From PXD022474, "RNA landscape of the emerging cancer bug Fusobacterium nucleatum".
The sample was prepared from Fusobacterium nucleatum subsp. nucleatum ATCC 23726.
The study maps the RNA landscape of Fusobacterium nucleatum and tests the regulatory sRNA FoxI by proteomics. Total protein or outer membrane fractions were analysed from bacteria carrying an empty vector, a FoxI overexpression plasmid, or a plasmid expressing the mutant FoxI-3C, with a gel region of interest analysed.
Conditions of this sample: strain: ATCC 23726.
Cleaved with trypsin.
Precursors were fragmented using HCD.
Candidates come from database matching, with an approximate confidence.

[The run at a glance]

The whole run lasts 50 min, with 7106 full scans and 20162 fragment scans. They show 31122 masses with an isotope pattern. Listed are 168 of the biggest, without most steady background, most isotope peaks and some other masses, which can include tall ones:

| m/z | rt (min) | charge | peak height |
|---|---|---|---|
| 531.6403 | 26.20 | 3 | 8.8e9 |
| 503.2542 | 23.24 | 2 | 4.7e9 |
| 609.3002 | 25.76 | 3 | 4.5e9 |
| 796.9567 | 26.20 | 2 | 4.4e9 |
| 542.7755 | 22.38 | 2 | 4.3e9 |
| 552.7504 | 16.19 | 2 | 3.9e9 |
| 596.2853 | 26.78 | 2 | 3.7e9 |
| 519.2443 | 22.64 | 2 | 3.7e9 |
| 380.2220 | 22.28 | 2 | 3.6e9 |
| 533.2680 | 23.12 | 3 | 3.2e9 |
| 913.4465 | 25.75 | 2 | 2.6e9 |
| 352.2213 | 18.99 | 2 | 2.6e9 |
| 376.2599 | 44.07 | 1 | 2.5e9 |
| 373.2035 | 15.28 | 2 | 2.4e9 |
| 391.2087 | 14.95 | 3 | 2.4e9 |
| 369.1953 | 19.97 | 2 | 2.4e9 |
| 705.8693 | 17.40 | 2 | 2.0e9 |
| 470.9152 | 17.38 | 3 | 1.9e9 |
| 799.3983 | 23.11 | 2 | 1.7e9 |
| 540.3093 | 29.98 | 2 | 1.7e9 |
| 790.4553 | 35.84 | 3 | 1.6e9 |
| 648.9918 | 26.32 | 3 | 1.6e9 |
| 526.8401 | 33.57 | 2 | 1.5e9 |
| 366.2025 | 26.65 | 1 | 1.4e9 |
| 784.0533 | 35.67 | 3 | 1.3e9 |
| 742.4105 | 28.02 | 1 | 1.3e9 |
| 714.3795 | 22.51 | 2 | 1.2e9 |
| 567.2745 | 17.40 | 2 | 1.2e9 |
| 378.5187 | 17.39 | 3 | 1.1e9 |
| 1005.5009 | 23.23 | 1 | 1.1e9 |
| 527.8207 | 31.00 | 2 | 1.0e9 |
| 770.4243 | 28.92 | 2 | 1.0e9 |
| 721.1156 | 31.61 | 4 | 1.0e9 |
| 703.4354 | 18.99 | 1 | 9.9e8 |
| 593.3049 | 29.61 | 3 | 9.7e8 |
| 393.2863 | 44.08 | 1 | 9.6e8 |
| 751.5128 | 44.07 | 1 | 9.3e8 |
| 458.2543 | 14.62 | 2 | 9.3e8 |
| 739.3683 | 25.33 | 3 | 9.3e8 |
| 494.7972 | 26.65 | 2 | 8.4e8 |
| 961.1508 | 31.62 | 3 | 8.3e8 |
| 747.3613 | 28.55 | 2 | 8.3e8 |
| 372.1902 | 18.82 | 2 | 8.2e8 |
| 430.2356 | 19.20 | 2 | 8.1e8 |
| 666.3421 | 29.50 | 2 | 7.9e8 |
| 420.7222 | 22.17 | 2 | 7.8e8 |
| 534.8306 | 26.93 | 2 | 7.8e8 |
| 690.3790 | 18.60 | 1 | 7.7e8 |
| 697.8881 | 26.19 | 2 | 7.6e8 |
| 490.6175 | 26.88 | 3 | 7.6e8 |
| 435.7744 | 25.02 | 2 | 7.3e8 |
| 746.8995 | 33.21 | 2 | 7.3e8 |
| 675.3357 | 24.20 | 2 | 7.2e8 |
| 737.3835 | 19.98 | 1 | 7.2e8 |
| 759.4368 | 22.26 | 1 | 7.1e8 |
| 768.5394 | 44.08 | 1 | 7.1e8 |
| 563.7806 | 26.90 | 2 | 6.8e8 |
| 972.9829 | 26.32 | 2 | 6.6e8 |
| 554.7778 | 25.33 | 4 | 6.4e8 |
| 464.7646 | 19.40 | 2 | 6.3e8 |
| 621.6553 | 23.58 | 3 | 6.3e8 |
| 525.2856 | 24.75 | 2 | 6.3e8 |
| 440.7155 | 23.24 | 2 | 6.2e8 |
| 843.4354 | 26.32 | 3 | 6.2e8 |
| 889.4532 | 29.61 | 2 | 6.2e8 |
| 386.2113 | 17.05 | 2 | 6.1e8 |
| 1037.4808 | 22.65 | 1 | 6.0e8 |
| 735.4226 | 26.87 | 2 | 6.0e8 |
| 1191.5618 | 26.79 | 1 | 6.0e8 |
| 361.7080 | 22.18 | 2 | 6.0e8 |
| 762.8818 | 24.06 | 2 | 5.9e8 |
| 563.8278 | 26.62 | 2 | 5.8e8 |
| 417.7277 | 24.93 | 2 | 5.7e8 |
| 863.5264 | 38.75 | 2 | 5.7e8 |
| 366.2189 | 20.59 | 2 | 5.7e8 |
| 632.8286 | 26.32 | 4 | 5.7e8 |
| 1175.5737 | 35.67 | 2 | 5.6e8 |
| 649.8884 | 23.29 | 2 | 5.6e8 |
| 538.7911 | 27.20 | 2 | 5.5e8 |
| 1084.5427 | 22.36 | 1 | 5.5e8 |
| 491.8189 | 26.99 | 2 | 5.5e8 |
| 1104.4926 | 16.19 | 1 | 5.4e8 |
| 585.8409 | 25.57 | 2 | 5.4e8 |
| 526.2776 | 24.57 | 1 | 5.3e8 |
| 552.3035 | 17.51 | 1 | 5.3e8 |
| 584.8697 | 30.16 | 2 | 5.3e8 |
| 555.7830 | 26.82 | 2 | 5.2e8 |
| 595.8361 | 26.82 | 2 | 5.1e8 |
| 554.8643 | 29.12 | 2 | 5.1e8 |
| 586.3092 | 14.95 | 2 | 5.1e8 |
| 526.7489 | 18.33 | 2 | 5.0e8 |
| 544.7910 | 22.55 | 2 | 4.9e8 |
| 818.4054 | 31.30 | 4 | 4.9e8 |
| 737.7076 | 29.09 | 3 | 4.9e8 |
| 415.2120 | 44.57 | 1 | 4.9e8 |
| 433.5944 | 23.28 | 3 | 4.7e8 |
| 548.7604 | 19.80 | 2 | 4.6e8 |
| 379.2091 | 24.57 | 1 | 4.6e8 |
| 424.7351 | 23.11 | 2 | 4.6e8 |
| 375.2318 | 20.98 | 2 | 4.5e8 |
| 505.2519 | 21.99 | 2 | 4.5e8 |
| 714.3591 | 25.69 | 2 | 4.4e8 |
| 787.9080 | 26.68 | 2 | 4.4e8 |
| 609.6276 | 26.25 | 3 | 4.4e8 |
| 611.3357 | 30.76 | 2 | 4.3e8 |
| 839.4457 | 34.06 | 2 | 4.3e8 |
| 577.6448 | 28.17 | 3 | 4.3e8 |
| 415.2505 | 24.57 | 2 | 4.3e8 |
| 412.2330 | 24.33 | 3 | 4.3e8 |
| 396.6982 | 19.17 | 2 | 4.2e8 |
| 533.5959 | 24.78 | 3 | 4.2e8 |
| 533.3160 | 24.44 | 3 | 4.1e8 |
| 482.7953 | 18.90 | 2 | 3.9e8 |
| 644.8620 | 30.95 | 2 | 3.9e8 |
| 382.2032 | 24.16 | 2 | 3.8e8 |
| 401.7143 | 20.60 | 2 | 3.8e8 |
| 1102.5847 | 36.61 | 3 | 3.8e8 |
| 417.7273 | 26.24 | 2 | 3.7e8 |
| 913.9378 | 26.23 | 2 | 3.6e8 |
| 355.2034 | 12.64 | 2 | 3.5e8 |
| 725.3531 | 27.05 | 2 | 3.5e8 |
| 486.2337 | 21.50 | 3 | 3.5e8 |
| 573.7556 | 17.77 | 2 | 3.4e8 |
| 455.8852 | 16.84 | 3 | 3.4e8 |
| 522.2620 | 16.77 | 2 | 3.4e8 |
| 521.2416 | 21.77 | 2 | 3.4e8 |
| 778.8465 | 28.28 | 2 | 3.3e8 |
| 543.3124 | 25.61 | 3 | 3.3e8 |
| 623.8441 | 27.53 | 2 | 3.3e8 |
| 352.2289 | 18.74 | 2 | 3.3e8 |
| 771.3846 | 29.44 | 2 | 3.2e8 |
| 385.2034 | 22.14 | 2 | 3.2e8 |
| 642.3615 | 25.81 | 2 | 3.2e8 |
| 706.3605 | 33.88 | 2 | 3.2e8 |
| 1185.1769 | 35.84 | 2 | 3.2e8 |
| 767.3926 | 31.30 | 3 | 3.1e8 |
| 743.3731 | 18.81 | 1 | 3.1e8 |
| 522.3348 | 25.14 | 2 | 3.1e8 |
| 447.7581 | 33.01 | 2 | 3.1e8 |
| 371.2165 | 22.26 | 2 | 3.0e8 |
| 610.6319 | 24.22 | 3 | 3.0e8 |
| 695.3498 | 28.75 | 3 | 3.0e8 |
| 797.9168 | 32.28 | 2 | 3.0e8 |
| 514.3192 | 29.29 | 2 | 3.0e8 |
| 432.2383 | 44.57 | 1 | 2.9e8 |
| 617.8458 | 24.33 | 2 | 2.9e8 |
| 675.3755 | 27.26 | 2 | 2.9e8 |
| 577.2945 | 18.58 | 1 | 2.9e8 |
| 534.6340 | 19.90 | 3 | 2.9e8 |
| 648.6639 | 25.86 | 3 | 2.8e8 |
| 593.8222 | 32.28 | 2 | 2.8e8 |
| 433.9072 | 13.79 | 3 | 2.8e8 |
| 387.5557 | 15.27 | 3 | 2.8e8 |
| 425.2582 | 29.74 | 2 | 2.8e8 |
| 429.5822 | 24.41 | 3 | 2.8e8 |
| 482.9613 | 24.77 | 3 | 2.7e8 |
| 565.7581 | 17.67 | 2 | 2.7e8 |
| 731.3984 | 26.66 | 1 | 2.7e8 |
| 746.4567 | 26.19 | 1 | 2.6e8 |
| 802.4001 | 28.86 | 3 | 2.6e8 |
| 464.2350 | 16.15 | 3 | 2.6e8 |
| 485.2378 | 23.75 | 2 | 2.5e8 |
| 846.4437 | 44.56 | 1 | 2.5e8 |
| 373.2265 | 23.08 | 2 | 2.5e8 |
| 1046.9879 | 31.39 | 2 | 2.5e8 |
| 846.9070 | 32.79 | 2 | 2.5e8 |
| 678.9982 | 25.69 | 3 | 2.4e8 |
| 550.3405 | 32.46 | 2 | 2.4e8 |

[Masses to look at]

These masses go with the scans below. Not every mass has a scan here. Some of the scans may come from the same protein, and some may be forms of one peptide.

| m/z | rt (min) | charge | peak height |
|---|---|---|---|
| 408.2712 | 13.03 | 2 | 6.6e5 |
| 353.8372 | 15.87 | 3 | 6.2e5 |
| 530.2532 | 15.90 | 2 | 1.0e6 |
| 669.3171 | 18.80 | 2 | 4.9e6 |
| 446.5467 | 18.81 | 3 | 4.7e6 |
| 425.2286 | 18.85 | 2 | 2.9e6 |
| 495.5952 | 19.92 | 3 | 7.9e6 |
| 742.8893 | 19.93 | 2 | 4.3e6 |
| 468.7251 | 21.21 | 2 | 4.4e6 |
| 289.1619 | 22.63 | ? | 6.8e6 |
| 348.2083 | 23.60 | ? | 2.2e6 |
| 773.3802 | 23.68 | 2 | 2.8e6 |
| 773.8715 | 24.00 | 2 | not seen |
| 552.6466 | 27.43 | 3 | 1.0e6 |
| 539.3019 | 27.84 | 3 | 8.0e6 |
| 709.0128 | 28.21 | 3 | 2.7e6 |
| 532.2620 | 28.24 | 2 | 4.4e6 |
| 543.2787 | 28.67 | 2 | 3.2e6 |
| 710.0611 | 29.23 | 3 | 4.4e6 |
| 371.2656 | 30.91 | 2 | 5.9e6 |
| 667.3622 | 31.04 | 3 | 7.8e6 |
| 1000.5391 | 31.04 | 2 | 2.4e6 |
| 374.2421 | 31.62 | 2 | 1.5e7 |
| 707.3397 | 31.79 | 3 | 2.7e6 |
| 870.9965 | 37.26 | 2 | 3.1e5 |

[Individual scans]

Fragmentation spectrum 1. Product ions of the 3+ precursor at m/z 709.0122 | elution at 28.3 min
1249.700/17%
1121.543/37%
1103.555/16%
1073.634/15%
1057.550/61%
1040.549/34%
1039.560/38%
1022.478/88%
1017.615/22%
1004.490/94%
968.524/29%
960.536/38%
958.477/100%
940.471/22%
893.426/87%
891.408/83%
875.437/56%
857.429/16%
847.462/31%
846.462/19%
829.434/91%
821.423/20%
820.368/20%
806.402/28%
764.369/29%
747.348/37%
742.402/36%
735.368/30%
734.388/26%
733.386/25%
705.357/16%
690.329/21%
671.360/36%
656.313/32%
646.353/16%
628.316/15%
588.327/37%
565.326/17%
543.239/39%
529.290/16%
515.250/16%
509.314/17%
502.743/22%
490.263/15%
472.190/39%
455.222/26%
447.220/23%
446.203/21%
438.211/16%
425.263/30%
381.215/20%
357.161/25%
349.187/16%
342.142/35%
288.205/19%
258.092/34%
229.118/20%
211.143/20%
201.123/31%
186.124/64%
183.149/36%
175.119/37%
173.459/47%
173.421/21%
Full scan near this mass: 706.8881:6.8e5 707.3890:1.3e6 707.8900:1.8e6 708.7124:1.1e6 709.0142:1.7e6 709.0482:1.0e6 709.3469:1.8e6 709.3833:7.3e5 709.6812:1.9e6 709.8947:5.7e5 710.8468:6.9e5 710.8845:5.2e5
Fragment annotation: 175.119 (y1); 288.205 (y2); 425.263 (y3); 588.327 (y4); 735.368 (y5); 806.402 (y6); 893.426 (y7); 447.220 (y7(2+)); 1022.478 (y8); 1121.543 (y9); 349.187 (b3); 820.368 (b7); 891.408 (b8); 446.203 (b8(2+)); 1004.490 (b9); 502.743 (b9(2+)); 1103.555 (b10); 671.360 (y5-CH4SO); 742.402 (y6-CH4SO); 829.434 (y7-CH4SO); 438.211 (y7-H2O(2+)); 958.477 (y8-CH4SO); 1057.550 (y9-CH4SO); 357.161 (internal PC[Carbamidomethyl]V); 472.190 (internal PC[Carbamidomethyl]VD); 656.313 (internal PC[Carbamidomethyl]VDAL)
Likeliest peptide: YGKPC[Carbamidomethyl]VDALVESAM[Oxidation]YHIR [0.99]
Source protein: 4-hydroxy-3-methylbut-2-en-1-yl diphosphate synthase (flavodoxin) (ispG, Q8RG40)

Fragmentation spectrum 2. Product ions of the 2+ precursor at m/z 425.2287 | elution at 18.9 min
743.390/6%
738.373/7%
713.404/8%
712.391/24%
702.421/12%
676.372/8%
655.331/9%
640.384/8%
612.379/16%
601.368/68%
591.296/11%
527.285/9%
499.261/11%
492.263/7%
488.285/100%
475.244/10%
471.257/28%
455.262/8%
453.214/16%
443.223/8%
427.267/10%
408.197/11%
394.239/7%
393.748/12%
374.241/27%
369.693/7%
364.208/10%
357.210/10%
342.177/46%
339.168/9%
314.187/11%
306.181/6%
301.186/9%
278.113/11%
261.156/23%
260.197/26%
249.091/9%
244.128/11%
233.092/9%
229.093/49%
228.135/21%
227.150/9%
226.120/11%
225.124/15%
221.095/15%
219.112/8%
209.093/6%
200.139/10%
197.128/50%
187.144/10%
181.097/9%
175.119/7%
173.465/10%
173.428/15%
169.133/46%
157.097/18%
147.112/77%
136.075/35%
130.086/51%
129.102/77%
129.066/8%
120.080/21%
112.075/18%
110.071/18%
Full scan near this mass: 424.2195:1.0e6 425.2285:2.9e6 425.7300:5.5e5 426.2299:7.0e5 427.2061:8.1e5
Fragment annotation: 147.112 (y1); 260.197 (y2); 374.241 (y3); 488.285 (y4); 601.368 (y5); 301.186 (y5(2+)); 702.421 (y6); 249.091 (b2); 129.102 (y1-H2O); 130.086 (y1-NH3); 357.210 (y3-NH3); 471.257 (y4-NH3); 221.095 (a2); 342.177 (internal INN); 443.223 (internal TINN); 455.262 (internal INNI)
Likeliest peptide: M[Oxidation]TINNIK [0.99]
Source protein: 4-hydroxy-3-methylbut-2-en-1-yl diphosphate synthase (flavodoxin) (ispG, Q8RG40)

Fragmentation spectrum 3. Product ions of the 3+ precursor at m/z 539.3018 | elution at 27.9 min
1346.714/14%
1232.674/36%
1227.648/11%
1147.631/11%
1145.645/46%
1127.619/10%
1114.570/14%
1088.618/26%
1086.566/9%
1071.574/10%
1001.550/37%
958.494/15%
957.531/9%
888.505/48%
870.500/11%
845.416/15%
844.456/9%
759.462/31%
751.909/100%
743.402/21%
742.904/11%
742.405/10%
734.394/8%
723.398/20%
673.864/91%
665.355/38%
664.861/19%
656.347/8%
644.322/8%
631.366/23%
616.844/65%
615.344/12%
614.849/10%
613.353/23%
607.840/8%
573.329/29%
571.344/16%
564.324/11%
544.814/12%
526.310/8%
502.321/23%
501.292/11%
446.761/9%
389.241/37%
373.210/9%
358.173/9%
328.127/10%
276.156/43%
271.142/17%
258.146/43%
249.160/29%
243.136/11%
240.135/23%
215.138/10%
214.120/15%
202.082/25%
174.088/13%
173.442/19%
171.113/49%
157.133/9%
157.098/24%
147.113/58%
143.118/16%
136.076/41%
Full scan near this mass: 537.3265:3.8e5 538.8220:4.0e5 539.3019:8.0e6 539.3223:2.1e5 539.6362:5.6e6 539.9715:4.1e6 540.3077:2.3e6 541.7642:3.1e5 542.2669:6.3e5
Fragment annotation: 147.113 (y1); 276.156 (y2); 389.241 (y3); 502.321 (y4); 631.366 (y5); 759.462 (y6); 888.505 (y7); 501.292 (y8(2+)); 1088.618 (y9); 544.814 (y9(2+)); 1145.645 (y10); 573.329 (y10(2+)); 1232.674 (y11); 616.844 (y11(2+)); 1346.714 (y12); 673.864 (y12(2+)); 723.398 (y13(2+)); 751.909 (y14(2+)); 171.113 (b2); 1114.570 (b11); 1227.648 (b12); 258.146 (y2-H2O); 613.353 (y5-H2O); 870.500 (y7-H2O); 1127.619 (y10-H2O); 564.324 (y10-H2O(2+)); 607.840 (y11-H2O(2+)); 664.861 (y12-H2O(2+)); 665.355 (y12-NH3(2+)); 742.904 (y14-H2O(2+)); 743.402 (y14-NH3(2+)); 143.118 (a2); 157.098 (internal GV); 174.088 (internal NS-CO); 202.082 (internal NS); 214.120 (internal VN); 215.138 (internal IE-CO); 243.136 (internal IE); 271.142 (internal GVN); 358.173 (internal GVNS)
Likeliest peptide: IGVNSGSIEKEILEK [0.99]
Source protein: 4-hydroxy-3-methylbut-2-en-1-yl diphosphate synthase (flavodoxin) (ispG, Q8RG40)

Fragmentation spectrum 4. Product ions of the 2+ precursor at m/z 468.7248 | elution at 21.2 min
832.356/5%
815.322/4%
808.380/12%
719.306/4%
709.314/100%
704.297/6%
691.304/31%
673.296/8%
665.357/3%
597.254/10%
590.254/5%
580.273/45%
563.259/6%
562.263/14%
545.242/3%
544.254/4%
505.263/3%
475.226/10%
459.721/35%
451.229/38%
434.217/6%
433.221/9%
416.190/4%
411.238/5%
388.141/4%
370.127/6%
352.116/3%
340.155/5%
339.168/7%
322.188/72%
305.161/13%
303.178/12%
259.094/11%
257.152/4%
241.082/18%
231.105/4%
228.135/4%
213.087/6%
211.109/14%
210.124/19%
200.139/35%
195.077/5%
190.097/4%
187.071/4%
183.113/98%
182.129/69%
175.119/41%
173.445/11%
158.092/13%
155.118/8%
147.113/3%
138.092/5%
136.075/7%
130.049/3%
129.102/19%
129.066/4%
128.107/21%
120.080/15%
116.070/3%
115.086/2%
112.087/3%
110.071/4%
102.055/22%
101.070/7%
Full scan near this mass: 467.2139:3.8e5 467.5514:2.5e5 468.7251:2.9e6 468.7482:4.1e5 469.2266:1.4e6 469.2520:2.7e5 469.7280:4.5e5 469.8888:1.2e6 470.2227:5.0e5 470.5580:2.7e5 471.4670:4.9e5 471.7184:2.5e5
Fragment annotation: 175.119 (y1); 322.188 (y2); 451.229 (y3); 580.273 (y4); 709.314 (y5); 808.380 (y6); 228.135 (b2); 158.092 (y1-NH3); 305.161 (y2-NH3); 433.221 (y3-H2O); 562.263 (y4-H2O); 691.304 (y5-H2O); 210.124 (b2-H2O); 211.109 (b2-NH3); 339.168 (b3-H2O); 597.254 (b5-H2O); 101.070 (a1); 200.139 (a2); 459.721 (precursor-H2O(2+)); 241.082 (internal EE-H2O); 259.094 (internal EE); 102.055 (immonium E); 112.087 (immonium R-NH3); 120.080 (immonium F)
Likeliest peptide: QVEEEFR [0.99]
Source protein: 4-hydroxy-3-methylbut-2-en-1-yl diphosphate synthase (flavodoxin) (ispG, Q8RG40)

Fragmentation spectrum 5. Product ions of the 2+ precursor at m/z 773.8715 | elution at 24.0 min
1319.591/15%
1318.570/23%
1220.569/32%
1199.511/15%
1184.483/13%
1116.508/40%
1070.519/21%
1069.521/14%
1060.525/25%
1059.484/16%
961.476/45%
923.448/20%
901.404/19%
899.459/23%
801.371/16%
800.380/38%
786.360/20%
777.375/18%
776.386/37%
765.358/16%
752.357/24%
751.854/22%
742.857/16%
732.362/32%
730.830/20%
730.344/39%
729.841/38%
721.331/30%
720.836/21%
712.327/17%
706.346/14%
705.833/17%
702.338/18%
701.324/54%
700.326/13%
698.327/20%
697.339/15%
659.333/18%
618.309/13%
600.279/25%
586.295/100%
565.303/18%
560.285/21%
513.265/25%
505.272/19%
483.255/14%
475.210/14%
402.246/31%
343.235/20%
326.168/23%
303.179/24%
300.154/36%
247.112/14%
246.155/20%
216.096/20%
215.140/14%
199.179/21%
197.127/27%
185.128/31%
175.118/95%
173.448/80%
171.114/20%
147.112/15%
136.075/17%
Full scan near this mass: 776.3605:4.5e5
Fragment annotation: 175.118 (y1); 246.155 (y2); 586.295 (y6); 701.324 (y7); 800.380 (y8); 899.459 (y9); 1059.484 (y10); 1116.508 (y11); 185.128 (b2); 765.358 (precursor-NH3(2+))
Likeliest peptide: IAVM[Oxidation]GC[Carbamidomethyl]VVN[Deamidated]GPGEAR [0.99]
Source protein: 4-hydroxy-3-methylbut-2-en-1-yl diphosphate synthase (flavodoxin) (ispG, Q8RG40)

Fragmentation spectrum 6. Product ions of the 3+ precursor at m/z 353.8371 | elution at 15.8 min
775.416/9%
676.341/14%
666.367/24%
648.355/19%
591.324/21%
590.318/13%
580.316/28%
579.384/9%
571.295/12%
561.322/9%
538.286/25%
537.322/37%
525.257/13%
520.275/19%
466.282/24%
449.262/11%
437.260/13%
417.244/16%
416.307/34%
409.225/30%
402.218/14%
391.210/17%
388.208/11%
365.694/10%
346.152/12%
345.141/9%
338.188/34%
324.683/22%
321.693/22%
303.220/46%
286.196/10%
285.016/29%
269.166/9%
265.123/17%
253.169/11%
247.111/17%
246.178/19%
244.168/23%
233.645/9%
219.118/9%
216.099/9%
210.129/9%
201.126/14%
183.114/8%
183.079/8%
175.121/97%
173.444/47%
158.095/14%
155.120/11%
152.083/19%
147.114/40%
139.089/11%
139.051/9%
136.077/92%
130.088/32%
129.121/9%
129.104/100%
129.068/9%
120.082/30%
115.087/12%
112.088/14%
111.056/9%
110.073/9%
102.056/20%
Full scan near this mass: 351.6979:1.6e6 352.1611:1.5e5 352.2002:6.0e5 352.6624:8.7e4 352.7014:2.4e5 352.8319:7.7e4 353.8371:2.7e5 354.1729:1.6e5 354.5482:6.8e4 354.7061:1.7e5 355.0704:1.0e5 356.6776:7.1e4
Fragment annotation: 147.114 (y1); 303.220 (y2); 466.282 (y3); 233.645 (y3(2+)); 537.322 (y4); 269.166 (y4(2+)); 666.367 (y5); 129.104 (y1-H2O); 130.088 (y1-NH3); 286.196 (y2-NH3); 449.262 (y3-NH3); 648.355 (y5-H2O); 324.683 (y5-H2O(2+)); 102.056 (immonium E); 112.088 (immonium R-NH3); 136.077 (immonium Y)
Likeliest peptide: M[Oxidation]M[Oxidation]VEAYRK [0.98]
Source protein: 4-hydroxy-3-methylbut-2-en-1-yl diphosphate synthase (flavodoxin) (ispG, Q8RG40)

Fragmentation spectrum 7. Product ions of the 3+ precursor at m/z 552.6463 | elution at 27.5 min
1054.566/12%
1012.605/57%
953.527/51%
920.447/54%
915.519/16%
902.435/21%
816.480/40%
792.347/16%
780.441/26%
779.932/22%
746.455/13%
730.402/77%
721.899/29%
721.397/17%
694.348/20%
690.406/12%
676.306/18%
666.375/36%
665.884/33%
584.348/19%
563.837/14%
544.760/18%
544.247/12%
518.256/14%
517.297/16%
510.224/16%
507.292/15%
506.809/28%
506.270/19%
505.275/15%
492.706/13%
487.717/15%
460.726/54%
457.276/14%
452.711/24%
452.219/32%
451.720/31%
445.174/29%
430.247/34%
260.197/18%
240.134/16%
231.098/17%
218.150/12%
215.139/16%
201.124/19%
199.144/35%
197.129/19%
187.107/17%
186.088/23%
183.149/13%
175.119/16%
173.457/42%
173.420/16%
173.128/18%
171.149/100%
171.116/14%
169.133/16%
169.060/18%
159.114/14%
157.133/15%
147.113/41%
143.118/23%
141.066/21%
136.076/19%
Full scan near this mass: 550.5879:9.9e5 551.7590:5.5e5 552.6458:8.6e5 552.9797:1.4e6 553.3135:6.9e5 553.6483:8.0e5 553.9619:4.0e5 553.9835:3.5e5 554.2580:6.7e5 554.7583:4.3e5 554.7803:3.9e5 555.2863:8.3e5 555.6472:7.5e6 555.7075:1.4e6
Fragment annotation: 147.113 (y1); 218.150 (y2); 159.114 (y3(2+)); 816.480 (y7); 1012.605 (y9); 506.809 (y9(2+)); 563.837 (y10(2+)); 187.107 (b2); 201.124 (y2-NH3)
Likeliest peptide: VSLTENPVEEIKVAK [0.99]
Source protein: 4-hydroxy-3-methylbut-2-en-1-yl diphosphate synthase (flavodoxin) (ispG, Q8RG40)

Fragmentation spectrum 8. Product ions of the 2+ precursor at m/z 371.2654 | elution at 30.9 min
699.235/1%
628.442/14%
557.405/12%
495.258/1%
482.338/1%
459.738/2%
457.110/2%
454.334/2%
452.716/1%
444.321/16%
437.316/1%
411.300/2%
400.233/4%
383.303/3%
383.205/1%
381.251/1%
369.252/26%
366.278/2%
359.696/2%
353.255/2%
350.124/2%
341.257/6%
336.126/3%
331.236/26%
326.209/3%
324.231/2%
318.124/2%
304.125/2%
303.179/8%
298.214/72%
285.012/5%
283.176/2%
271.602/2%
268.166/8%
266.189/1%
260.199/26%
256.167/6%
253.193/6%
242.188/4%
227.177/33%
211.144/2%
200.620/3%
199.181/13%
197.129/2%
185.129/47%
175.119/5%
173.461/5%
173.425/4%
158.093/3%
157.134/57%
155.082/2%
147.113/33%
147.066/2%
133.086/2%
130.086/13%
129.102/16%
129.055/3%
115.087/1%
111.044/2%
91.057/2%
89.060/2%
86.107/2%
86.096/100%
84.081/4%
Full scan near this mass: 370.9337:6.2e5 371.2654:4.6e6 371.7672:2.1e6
Fragment annotation: 147.113 (y1); 260.199 (y2); 331.236 (y3); 444.321 (y4); 557.405 (y5); 628.442 (y6); 185.129 (b2); 298.214 (b3); 411.300 (b4); 482.338 (b5); 129.102 (y1-H2O); 130.086 (y1-NH3); 242.188 (y2-H2O); 157.134 (a2); 383.303 (a4); 199.181 (internal LL-CO); 227.177 (internal LL); 369.252 (internal ALLA); 84.081 (immonium K-NH3); 86.096 (immonium L/I)
Likeliest peptide: LALLAIK [0.99]
Source protein: 4-hydroxy-3-methylbut-2-en-1-yl diphosphate synthase (flavodoxin) (ispG, Q8RG40)

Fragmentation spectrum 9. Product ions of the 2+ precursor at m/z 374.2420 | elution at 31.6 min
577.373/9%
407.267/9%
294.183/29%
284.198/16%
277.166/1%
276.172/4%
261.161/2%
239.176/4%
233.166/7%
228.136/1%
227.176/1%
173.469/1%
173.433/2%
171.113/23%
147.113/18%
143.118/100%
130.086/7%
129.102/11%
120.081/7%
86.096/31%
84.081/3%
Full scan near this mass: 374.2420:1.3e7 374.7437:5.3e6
Fragment annotation: 147.113 (y1); 294.183 (y2); 407.267 (y3); 577.373 (y5); 171.113 (b2); 228.136 (b3); 129.102 (y1-H2O); 130.086 (y1-NH3); 276.172 (y2-H2O); 143.118 (a2); 227.176 (internal IL); 233.166 (internal LF-CO); 261.161 (internal LF); 284.198 (internal IGI); 84.081 (immonium K-NH3); 86.096 (immonium L/I); 120.081 (immonium F)
Likeliest peptide: GIGILFK [0.85]
Source protein: 4-hydroxy-3-methylbut-2-en-1-yl diphosphate synthase (flavodoxin) (ispG, Q8RG40)

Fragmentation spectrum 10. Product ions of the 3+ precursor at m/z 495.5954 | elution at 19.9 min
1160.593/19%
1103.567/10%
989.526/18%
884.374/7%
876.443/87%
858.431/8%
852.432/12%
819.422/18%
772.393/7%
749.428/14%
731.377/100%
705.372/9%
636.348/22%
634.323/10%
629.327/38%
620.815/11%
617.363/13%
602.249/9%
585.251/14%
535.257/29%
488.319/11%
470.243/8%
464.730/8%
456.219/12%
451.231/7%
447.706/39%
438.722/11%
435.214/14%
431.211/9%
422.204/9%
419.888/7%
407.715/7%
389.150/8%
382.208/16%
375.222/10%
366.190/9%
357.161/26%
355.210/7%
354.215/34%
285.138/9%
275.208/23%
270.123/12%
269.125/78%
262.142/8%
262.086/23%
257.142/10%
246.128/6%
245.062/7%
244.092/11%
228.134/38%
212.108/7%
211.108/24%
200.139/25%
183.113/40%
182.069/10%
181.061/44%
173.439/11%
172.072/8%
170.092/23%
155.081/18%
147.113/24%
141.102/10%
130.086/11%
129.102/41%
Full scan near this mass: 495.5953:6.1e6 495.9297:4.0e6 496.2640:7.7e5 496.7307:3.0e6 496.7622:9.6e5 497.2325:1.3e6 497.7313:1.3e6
Fragment annotation: 147.113 (y1); 275.208 (y2); 488.319 (y4); 617.363 (y5); 819.422 (y7); 876.443 (y8); 438.722 (y8(2+)); 989.526 (y9); 1103.567 (y10); 1160.593 (y11); 629.327 (y12(2+)); 419.888 (y12(3+)); 228.134 (b2); 382.208 (b4); 129.102 (y1-H2O); 130.086 (y1-NH3); 858.431 (y8-H2O); 620.815 (y12-NH3(2+)); 211.108 (b2-NH3); 200.139 (a2); 354.215 (a4); 269.125 (internal NPG)
Likeliest peptide: INPGNIGSDENVKK [0.99]
Source protein: 4-hydroxy-3-methylbut-2-en-1-yl diphosphate synthase (flavodoxin) (ispG, Q8RG40)

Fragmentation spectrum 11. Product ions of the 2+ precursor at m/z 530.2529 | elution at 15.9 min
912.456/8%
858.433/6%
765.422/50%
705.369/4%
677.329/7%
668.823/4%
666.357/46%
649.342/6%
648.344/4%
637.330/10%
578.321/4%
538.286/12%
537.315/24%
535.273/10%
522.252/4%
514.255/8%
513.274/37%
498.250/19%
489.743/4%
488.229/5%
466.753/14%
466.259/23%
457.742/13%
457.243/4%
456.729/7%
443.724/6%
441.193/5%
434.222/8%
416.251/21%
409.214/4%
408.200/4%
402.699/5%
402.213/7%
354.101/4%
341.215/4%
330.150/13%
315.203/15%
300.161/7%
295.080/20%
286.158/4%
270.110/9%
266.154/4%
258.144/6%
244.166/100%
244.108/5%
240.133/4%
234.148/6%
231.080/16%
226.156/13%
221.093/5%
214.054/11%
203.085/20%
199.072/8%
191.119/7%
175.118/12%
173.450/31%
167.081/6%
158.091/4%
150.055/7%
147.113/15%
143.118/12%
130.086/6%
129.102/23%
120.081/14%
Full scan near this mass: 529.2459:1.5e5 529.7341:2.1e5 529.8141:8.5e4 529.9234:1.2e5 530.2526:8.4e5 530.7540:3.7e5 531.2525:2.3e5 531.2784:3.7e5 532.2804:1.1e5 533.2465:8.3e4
Same neutral mass as scan 6, at another charge and at about the same time. Shared peaks include scan 6's y1, y4 and y5.
Fragment annotation: 147.113 (y1); 537.315 (y4); 666.357 (y5); 765.422 (y6); 912.456 (y7); 456.729 (y7(2+)); 295.080 (b2); 129.102 (y1-H2O); 130.086 (y1-NH3); 648.344 (y5-H2O); 649.342 (y5-NH3); 231.080 (b2-CH4SO); 330.150 (b3-CH4SO); 498.250 (precursor-CH4SO(2+))
Likeliest peptide: M[Oxidation]M[Oxidation]VEAYRK [0.99]
Source protein: 4-hydroxy-3-methylbut-2-en-1-yl diphosphate synthase (flavodoxin) (ispG, Q8RG40)

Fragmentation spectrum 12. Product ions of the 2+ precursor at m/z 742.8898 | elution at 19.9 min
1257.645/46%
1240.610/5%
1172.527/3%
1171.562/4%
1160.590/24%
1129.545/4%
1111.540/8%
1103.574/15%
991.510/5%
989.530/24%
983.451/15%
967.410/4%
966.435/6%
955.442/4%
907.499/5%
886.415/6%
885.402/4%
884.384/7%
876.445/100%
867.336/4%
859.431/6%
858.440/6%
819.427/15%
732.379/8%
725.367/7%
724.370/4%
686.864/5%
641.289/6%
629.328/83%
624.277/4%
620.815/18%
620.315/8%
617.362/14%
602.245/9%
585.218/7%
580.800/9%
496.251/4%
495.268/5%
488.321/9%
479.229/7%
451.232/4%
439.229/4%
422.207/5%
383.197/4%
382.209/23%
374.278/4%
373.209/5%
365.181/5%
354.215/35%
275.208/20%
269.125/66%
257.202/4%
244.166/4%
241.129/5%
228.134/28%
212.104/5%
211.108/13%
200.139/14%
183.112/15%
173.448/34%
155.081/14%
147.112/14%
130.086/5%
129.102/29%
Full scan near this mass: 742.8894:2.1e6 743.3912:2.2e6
Same neutral mass as scan 10, in a different charge state and at about the same time. Recurring here: scan 10's y4, y5, y7, y8, y9, y10, y11 and y12(2+).
Fragment annotation: 147.112 (y1); 275.208 (y2); 374.278 (y3); 488.321 (y4); 617.362 (y5); 732.379 (y6); 819.427 (y7); 876.445 (y8); 989.530 (y9); 495.268 (y9(2+)); 1103.574 (y10); 1160.590 (y11); 580.800 (y11(2+)); 1257.645 (y12); 629.328 (y12(2+)); 228.134 (b2); 382.209 (b4); 496.251 (b5); 129.102 (y1-H2O); 130.086 (y1-NH3); 858.440 (y8-H2O); 859.431 (y8-NH3); 1240.610 (y12-NH3); 620.315 (y12-H2O(2+)); 620.815 (y12-NH3(2+)); 211.108 (b2-NH3); 365.181 (b4-NH3); 479.229 (b5-NH3); 200.139 (a2); 354.215 (a4); 155.081 (internal PG); 212.104 (internal NP); 269.125 (internal NPG); 439.229 (internal PGNIG)
Likeliest peptide: INPGNIGSDENVKK [0.99]
Source protein: 4-hydroxy-3-methylbut-2-en-1-yl diphosphate synthase (flavodoxin) (ispG, Q8RG40)

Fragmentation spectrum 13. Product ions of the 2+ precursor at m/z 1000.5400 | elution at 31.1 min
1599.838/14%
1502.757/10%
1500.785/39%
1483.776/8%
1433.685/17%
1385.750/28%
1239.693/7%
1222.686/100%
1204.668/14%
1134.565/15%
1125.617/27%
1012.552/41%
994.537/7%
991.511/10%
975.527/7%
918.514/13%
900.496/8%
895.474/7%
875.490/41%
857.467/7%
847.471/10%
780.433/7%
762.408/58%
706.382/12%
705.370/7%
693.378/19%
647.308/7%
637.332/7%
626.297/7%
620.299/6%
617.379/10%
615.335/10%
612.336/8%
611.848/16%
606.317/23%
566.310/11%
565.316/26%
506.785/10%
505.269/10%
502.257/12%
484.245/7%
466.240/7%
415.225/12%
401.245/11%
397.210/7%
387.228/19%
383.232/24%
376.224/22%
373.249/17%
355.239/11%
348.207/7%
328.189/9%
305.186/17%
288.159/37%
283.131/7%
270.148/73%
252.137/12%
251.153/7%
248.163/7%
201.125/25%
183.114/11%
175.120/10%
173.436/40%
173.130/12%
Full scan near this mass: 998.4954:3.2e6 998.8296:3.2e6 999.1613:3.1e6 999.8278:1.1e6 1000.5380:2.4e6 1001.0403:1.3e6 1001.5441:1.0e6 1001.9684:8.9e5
Fragment annotation: 248.163 (y2); 305.186 (y3); 376.224 (y4); 505.269 (y5); 606.317 (y6); 705.370 (y7); 762.408 (y8); 875.490 (y9); 1012.552 (y10); 506.785 (y10(2+)); 1125.617 (y11); 1222.686 (y12); 611.848 (y12(2+)); 1385.750 (y13); 693.378 (y13(2+)); 1500.785 (y14); 1599.838 (y15); 900.496 (y17(2+)); 201.125 (b2); 288.159 (b3); 401.245 (b4); 615.335 (b6); 857.467 (y9-H2O); 994.537 (y10-H2O); 1204.668 (y12-H2O); 1483.776 (y14-NH3); 183.114 (b2-H2O); 270.148 (b3-H2O); 383.232 (b4-H2O); 173.130 (a2); 373.249 (a4); 251.153 (internal LH); 328.189 (internal LVD); 348.207 (internal PLH); 387.228 (internal SSLV); 415.225 (internal SLVD); 617.379 (internal PLHLGV)
Likeliest peptide: ISSLVDYPLHLGVTEAGTK [0.99]
Source protein: 4-hydroxy-3-methylbut-2-en-1-yl diphosphate synthase (flavodoxin) (ispG, Q8RG40)

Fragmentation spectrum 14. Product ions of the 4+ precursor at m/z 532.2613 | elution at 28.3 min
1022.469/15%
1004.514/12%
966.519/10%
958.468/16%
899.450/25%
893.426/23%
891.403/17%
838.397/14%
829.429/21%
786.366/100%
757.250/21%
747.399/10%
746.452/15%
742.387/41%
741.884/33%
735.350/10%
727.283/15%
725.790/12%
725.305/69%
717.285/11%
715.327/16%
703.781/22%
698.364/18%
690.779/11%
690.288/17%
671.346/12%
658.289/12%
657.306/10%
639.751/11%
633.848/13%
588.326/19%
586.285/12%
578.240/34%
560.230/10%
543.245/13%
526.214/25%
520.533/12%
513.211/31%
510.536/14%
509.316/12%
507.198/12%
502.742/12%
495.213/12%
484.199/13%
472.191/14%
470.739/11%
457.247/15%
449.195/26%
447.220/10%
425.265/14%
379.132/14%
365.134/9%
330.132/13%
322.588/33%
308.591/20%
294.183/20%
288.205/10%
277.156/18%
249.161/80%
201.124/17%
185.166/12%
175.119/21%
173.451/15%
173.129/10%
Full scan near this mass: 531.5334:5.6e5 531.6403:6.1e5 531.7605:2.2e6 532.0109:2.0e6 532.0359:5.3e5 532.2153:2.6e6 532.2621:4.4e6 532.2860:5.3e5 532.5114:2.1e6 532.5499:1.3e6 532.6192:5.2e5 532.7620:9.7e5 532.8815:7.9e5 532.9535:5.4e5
Fragment annotation: 175.119 (y1); 288.205 (y2); 425.265 (y3); 588.326 (y4); 735.350 (y5); 893.426 (y7); 447.220 (y7(2+)); 1022.469 (y8); 891.403 (b8); 502.742 (b9(2+)); 829.429 (y7-CH4SO); 958.468 (y8-CH4SO)
Likeliest peptide: YGKPC[Carbamidomethyl]VDALVESAM[Oxidation]YHIR as its M+1 isotope [0.90]
Source protein: 4-hydroxy-3-methylbut-2-en-1-yl diphosphate synthase (flavodoxin) (ispG, Q8RG40)

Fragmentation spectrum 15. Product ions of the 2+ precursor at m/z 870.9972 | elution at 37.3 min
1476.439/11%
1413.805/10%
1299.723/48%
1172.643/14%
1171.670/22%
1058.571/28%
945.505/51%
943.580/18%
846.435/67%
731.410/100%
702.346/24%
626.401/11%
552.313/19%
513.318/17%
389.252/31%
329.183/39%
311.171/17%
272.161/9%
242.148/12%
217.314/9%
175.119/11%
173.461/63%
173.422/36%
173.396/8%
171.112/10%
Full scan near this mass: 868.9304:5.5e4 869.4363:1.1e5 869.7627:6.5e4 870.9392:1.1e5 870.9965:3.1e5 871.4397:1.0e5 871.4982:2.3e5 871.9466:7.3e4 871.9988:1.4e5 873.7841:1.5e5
Fragment annotation: 175.119 (y1); 389.252 (y3); 731.410 (y7); 846.435 (y8); 945.505 (y9); 1058.571 (y10); 1171.670 (y11); 1299.723 (y13); 272.161 (b3); 329.183 (b4); 311.171 (b4-H2O); 552.313 (b7-H2O); 171.112 (internal IG); 242.148 (internal AIG)
Likeliest peptide: SAIGIGALLVDGIGDTLR [0.99]
Source protein: 4-hydroxy-3-methylbut-2-en-1-yl diphosphate synthase (flavodoxin) (ispG, Q8RG40)

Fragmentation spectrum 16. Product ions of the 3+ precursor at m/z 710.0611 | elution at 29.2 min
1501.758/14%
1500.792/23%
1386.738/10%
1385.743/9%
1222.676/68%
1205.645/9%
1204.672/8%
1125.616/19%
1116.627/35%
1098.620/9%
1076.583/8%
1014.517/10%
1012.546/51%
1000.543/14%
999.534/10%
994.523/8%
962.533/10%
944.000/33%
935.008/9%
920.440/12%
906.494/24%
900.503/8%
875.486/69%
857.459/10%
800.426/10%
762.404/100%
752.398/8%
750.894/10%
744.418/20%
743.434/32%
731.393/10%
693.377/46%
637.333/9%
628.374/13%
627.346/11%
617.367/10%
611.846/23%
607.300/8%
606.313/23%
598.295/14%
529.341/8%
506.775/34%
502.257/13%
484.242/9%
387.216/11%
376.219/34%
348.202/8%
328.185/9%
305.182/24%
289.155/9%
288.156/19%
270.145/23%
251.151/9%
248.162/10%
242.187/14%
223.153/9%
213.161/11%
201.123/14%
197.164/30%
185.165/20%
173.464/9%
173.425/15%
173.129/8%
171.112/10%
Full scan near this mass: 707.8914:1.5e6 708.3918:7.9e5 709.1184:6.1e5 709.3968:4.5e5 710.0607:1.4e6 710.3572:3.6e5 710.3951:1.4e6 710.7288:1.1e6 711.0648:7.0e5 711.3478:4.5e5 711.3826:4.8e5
Compared with scan 13, the neutral mass is about 128.10 Da heavier. Recurring here: that scan's y10, y10(2+), y11, y12, y12(2+), y13, y13(2+) and y14. Moved by the same mass: scan 13's b4 to 529.341 (b5 here), b6 to 743.434 (b7 here).
Fragment annotation: 248.162 (y2); 305.182 (y3); 376.219 (y4); 606.313 (y6); 762.404 (y8); 875.486 (y9); 1012.546 (y10); 506.775 (y10(2+)); 1125.616 (y11); 1222.676 (y12); 611.846 (y12(2+)); 1385.743 (y13); 693.377 (y13(2+)); 1500.792 (y14); 750.894 (y14(2+)); 800.426 (y15(2+)); 944.000 (y18(2+)); 1000.543 (y19(2+)); 242.187 (b2); 529.341 (b5); 743.434 (b7); 906.494 (b8); 1116.627 (b10); 627.346 (b11(2+)); 288.156 (y3-NH3); 994.523 (y10-H2O); 1204.672 (y12-H2O); 1205.645 (y12-NH3); 935.008 (y18-H2O(2+)); 1098.620 (b10-H2O); 171.112 (internal LG); 173.129 (internal IS-CO); 185.165 (internal LV-CO); 201.123 (internal IS); 213.161 (internal LV); 251.151 (internal LH); 328.185 (internal LVD); 348.202 (internal PLH); 1386.738 (y13 isotope)
Likeliest peptide: KISSLVDYPLHLGVTEAGTK [0.99]
Source protein: 4-hydroxy-3-methylbut-2-en-1-yl diphosphate synthase (flavodoxin) (ispG, Q8RG40)

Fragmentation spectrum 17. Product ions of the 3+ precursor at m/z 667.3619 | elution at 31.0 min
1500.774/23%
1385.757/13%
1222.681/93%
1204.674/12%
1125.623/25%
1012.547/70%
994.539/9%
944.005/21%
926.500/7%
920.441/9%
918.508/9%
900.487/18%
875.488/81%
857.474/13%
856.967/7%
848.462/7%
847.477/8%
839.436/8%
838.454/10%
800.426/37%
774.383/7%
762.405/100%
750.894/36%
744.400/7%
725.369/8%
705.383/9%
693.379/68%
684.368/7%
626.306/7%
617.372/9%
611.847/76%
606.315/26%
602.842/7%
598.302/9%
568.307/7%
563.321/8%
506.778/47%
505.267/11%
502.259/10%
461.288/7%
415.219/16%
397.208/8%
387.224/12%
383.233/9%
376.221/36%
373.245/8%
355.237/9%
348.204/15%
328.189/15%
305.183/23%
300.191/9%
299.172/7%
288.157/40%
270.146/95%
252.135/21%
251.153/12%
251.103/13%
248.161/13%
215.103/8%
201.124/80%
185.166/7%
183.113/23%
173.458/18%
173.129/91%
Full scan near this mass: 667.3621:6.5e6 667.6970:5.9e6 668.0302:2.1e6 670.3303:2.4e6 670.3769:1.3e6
The same neutral mass as scan 13, in a different charge state and at about the same time. Recurring here: that scan's y10(2+), y11, y12, y12(2+), y13, y13(2+), y14 and y17(2+).
Fragment annotation: 248.161 (y2); 305.183 (y3); 376.221 (y4); 505.267 (y5); 606.315 (y6); 705.383 (y7); 762.405 (y8); 875.488 (y9); 1012.547 (y10); 506.778 (y10(2+)); 1125.623 (y11); 563.321 (y11(2+)); 1222.681 (y12); 611.847 (y12(2+)); 1385.757 (y13); 693.379 (y13(2+)); 1500.774 (y14); 750.894 (y14(2+)); 800.426 (y15(2+)); 856.967 (y16(2+)); 900.487 (y17(2+)); 944.005 (y18(2+)); 201.124 (b2); 288.157 (b3); 848.462 (b16(2+)); 744.400 (y8-H2O); 857.474 (y9-H2O); 994.539 (y10-H2O); 1204.674 (y12-H2O); 602.842 (y12-H2O(2+)); 684.368 (y13-H2O(2+)); 183.113 (b2-H2O); 270.146 (b3-H2O); 383.233 (b4-H2O); 173.129 (a2); 215.103 (internal VD); 251.153 (internal LH); 328.189 (internal LVD); 348.204 (internal PLH); 387.224 (internal SSLV); 415.219 (internal SLVD); 461.288 (internal PLHL)
Likeliest peptide: ISSLVDYPLHLGVTEAGTK [0.99]
Source protein: 4-hydroxy-3-methylbut-2-en-1-yl diphosphate synthase (flavodoxin) (ispG, Q8RG40)

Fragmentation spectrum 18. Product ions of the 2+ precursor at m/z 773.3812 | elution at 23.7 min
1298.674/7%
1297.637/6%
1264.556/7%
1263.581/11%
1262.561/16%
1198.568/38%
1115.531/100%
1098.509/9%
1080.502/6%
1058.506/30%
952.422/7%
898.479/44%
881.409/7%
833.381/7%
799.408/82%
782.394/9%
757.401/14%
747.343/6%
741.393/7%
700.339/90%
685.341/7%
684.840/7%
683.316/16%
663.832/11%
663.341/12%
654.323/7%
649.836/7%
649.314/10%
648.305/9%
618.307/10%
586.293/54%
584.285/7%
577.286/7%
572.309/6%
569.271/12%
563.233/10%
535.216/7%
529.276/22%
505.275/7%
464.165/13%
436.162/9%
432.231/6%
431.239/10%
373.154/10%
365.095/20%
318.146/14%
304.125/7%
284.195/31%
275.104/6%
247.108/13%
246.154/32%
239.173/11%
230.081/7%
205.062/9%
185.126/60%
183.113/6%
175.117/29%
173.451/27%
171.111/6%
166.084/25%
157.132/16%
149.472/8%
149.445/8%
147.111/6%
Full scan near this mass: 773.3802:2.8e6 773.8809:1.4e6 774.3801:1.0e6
Compared with scan 5, this peptide measures about 0.98 Da lighter. The peaks in common include scan 5's b2, y1, y2 and y6. Shifted by that mass: scan 5's y7 to 700.339, y8 to 799.408, y9 to 898.479, y10 to 1058.506, y11 to 1115.531.
Fragment annotation: 175.117 (y1); 246.154 (y2); 529.276 (y5); 586.293 (y6); 700.339 (y7); 799.408 (y8); 898.479 (y9); 1058.506 (y10); 1115.531 (y11); 1262.561 (y12); 185.126 (b2); 284.195 (b3); 431.239 (b4); 747.343 (b7); 569.271 (y6-NH3); 683.316 (y7-NH3); 782.394 (y8-NH3); 1098.509 (y11-NH3); 1198.568 (y12-CH4SO); 1297.637 (y13-CH4SO); 584.285 (b6-CH4SO); 157.132 (a2); 171.111 (internal AV); 318.146 (internal AVM[Oxidation]); 365.095 (internal M[Oxidation]GC[Carbamidomethyl]); 464.165 (internal VM[Oxidation]GC[Carbamidomethyl])
Likeliest peptide: IAVM[Oxidation]GC[Carbamidomethyl]VVNGPGEAR [0.99]
Source protein: 4-hydroxy-3-methylbut-2-en-1-yl diphosphate synthase (flavodoxin) (ispG, Q8RG40)

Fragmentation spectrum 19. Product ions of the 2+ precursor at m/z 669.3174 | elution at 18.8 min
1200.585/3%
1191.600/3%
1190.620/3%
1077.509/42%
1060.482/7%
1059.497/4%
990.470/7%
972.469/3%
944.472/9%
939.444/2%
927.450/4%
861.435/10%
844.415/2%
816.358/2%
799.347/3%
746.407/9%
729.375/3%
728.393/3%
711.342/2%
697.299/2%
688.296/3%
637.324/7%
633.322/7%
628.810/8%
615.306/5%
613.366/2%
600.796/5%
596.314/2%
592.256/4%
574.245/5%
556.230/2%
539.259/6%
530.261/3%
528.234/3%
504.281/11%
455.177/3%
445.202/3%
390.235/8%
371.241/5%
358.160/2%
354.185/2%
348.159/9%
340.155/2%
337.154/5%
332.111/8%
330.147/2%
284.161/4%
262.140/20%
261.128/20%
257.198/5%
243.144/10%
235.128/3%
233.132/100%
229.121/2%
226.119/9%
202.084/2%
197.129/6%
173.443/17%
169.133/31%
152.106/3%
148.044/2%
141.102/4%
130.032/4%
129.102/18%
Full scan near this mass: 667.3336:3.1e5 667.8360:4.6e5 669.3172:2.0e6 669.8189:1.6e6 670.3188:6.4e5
Fragment annotation: 262.140 (y2); 390.235 (y3); 504.281 (y4); 633.322 (y5); 746.407 (y6); 861.435 (y7); 990.470 (y8); 1077.509 (y9); 539.259 (y9(2+)); 261.128 (b2); 348.159 (b3); 615.306 (y5-H2O); 728.393 (y6-H2O); 729.375 (y6-NH3); 844.415 (y7-NH3); 972.469 (y8-H2O); 1059.497 (y9-H2O); 1060.482 (y9-NH3); 197.129 (b2-CH4SO); 284.161 (b3-CH4SO); 330.147 (b3-H2O); 528.234 (b5-CH4SO); 233.132 (a2); 229.121 (internal DL); 243.144 (internal NK); 257.198 (internal KK); 332.111 (internal SED); 358.160 (internal EDL); 371.241 (internal NKK)
Likeliest peptide: M[Oxidation]ISEDLENKKD [0.99]
Source protein: 4-hydroxy-3-methylbut-2-en-1-yl diphosphate synthase (flavodoxin) (ispG, Q8RG40)

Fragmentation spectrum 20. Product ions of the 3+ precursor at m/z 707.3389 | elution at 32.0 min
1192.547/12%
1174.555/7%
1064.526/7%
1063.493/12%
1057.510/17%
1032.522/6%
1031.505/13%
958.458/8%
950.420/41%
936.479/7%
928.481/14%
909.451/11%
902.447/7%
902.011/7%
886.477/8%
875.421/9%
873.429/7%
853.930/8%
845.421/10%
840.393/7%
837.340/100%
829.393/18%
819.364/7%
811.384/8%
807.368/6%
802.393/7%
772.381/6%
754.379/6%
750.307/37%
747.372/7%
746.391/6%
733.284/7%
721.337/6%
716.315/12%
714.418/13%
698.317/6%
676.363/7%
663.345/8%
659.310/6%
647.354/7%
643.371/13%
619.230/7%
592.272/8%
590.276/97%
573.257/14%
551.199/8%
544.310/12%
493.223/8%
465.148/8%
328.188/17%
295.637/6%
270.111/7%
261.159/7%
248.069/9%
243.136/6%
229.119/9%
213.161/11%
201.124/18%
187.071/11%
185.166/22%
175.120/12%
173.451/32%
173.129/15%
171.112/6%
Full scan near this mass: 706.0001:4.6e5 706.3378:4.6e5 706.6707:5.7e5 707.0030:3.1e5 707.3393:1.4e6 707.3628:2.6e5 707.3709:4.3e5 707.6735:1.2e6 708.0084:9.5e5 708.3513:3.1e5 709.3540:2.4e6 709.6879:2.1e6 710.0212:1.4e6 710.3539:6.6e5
Fragment annotation: 175.120 (y1); 493.223 (y4); 590.276 (y5); 295.637 (y5(2+)); 750.307 (y6); 837.340 (y7); 950.420 (y8); 1063.493 (y9); 1192.547 (y10); 213.161 (b2); 328.188 (b3); 772.381 (b7); 829.393 (b8); 1057.510 (b10); 733.284 (y6-NH3); 1174.555 (y10-H2O); 811.384 (b8-H2O); 185.166 (a2); 173.129 (internal LS-CO); 187.071 (internal EG); 201.124 (internal LS); 229.119 (internal LD); 243.136 (internal EI)
Likeliest peptide: VLDLSDEGVEIISC[Carbamidomethyl]PTC[Carbamidomethyl]GR [0.99]
Source protein: 4-hydroxy-3-methylbut-2-en-1-yl diphosphate synthase (flavodoxin) (ispG, Q8RG40)

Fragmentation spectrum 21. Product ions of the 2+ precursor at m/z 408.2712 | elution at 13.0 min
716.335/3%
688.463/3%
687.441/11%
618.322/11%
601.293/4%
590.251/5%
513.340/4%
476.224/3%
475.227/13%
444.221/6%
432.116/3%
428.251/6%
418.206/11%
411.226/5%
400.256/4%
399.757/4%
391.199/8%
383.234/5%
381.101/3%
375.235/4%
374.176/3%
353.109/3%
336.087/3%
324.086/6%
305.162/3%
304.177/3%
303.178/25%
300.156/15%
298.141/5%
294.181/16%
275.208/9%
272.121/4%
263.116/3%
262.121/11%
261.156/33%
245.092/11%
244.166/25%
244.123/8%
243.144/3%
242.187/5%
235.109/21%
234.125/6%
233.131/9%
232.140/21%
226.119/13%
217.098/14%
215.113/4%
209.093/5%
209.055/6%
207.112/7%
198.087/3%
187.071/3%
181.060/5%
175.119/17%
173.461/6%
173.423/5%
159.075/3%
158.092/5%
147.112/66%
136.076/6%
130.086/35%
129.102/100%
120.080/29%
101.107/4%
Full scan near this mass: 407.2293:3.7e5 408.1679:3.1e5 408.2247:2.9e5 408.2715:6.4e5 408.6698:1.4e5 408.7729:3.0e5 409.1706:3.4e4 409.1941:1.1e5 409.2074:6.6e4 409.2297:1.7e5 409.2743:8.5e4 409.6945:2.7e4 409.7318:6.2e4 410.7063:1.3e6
Fragment annotation: 147.112 (y1); 275.208 (y2); 687.441 (y6); 428.251 (b4); 129.102 (y1-H2O); 130.086 (y1-NH3); 298.141 (b3-NH3); 411.226 (b4-NH3); 101.107 (a1); 400.256 (a4); 399.757 (precursor-NH3(2+)); 300.156 (internal GEI)
Likeliest peptide: KGEIIKK [0.85]; or KEIGLKK [0.10]
Source protein: 4-hydroxy-3-methylbut-2-en-1-yl diphosphate synthase (flavodoxin) (ispG, Q8RG40)

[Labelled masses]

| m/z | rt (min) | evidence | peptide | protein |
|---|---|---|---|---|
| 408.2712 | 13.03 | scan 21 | KGEIIKK | ispG |
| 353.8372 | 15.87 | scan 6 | M[Oxidation]M[Oxidation]VEAYRK | ispG |
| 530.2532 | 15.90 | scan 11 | M[Oxidation]M[Oxidation]VEAYRK | ispG |
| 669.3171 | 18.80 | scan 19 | M[Oxidation]ISEDLENKKD | ispG |
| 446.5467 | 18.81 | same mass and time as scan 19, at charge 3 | M[Oxidation]ISEDLENKKD | ispG |
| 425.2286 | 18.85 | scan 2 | M[Oxidation]TINNIK | ispG |
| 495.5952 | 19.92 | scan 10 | INPGNIGSDENVKK | ispG |
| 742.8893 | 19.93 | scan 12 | INPGNIGSDENVKK | ispG |
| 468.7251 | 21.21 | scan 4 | QVEEEFR | ispG |
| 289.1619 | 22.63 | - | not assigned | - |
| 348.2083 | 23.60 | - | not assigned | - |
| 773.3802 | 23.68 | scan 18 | IAVM[Oxidation]GC[Carbamidomethyl]VVNGPGEAR | ispG |
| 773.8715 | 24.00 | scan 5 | IAVM[Oxidation]GC[Carbamidomethyl]VVN[Deamidated]GPGEAR | ispG |
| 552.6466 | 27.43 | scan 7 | VSLTENPVEEIKVAK | ispG |
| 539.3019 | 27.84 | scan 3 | IGVNSGSIEKEILEK | ispG |
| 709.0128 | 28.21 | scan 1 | YGKPC[Carbamidomethyl]VDALVESAM[Oxidation]YHIR | ispG |
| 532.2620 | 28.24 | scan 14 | YGKPC[Carbamidomethyl]VDALVESAM[Oxidation]YHIR as its M+1 isotope | ispG |
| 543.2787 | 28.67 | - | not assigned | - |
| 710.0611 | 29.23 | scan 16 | KISSLVDYPLHLGVTEAGTK | ispG |
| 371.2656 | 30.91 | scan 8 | LALLAIK | ispG |
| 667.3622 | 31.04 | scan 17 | ISSLVDYPLHLGVTEAGTK | ispG |
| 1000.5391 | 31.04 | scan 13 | ISSLVDYPLHLGVTEAGTK | ispG |
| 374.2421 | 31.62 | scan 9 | GIGILFK | ispG |
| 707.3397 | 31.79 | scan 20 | VLDLSDEGVEIISC[Carbamidomethyl]PTC[Carbamidomethyl]GR | ispG |
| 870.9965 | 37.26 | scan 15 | SAIGIGALLVDGIGDTLR | ispG |

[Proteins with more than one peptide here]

- Scans 1, 2, 3, 4, 5, 6, 7, 8, 9, 10, 11, 12, 13, 14, 15, 16, 17, 18, 19, 20 and 21: 16 peptides of 4-hydroxy-3-methylbut-2-en-1-yl diphosphate synthase (flavodoxin) (ispG, Q8RG40). These scans cover residues 54-60, 86-92, 100-113, 127-159, 180-206, 213-245, 250-268, 279-285, 293-307, 318-331 and 344-354 of its 354 residues.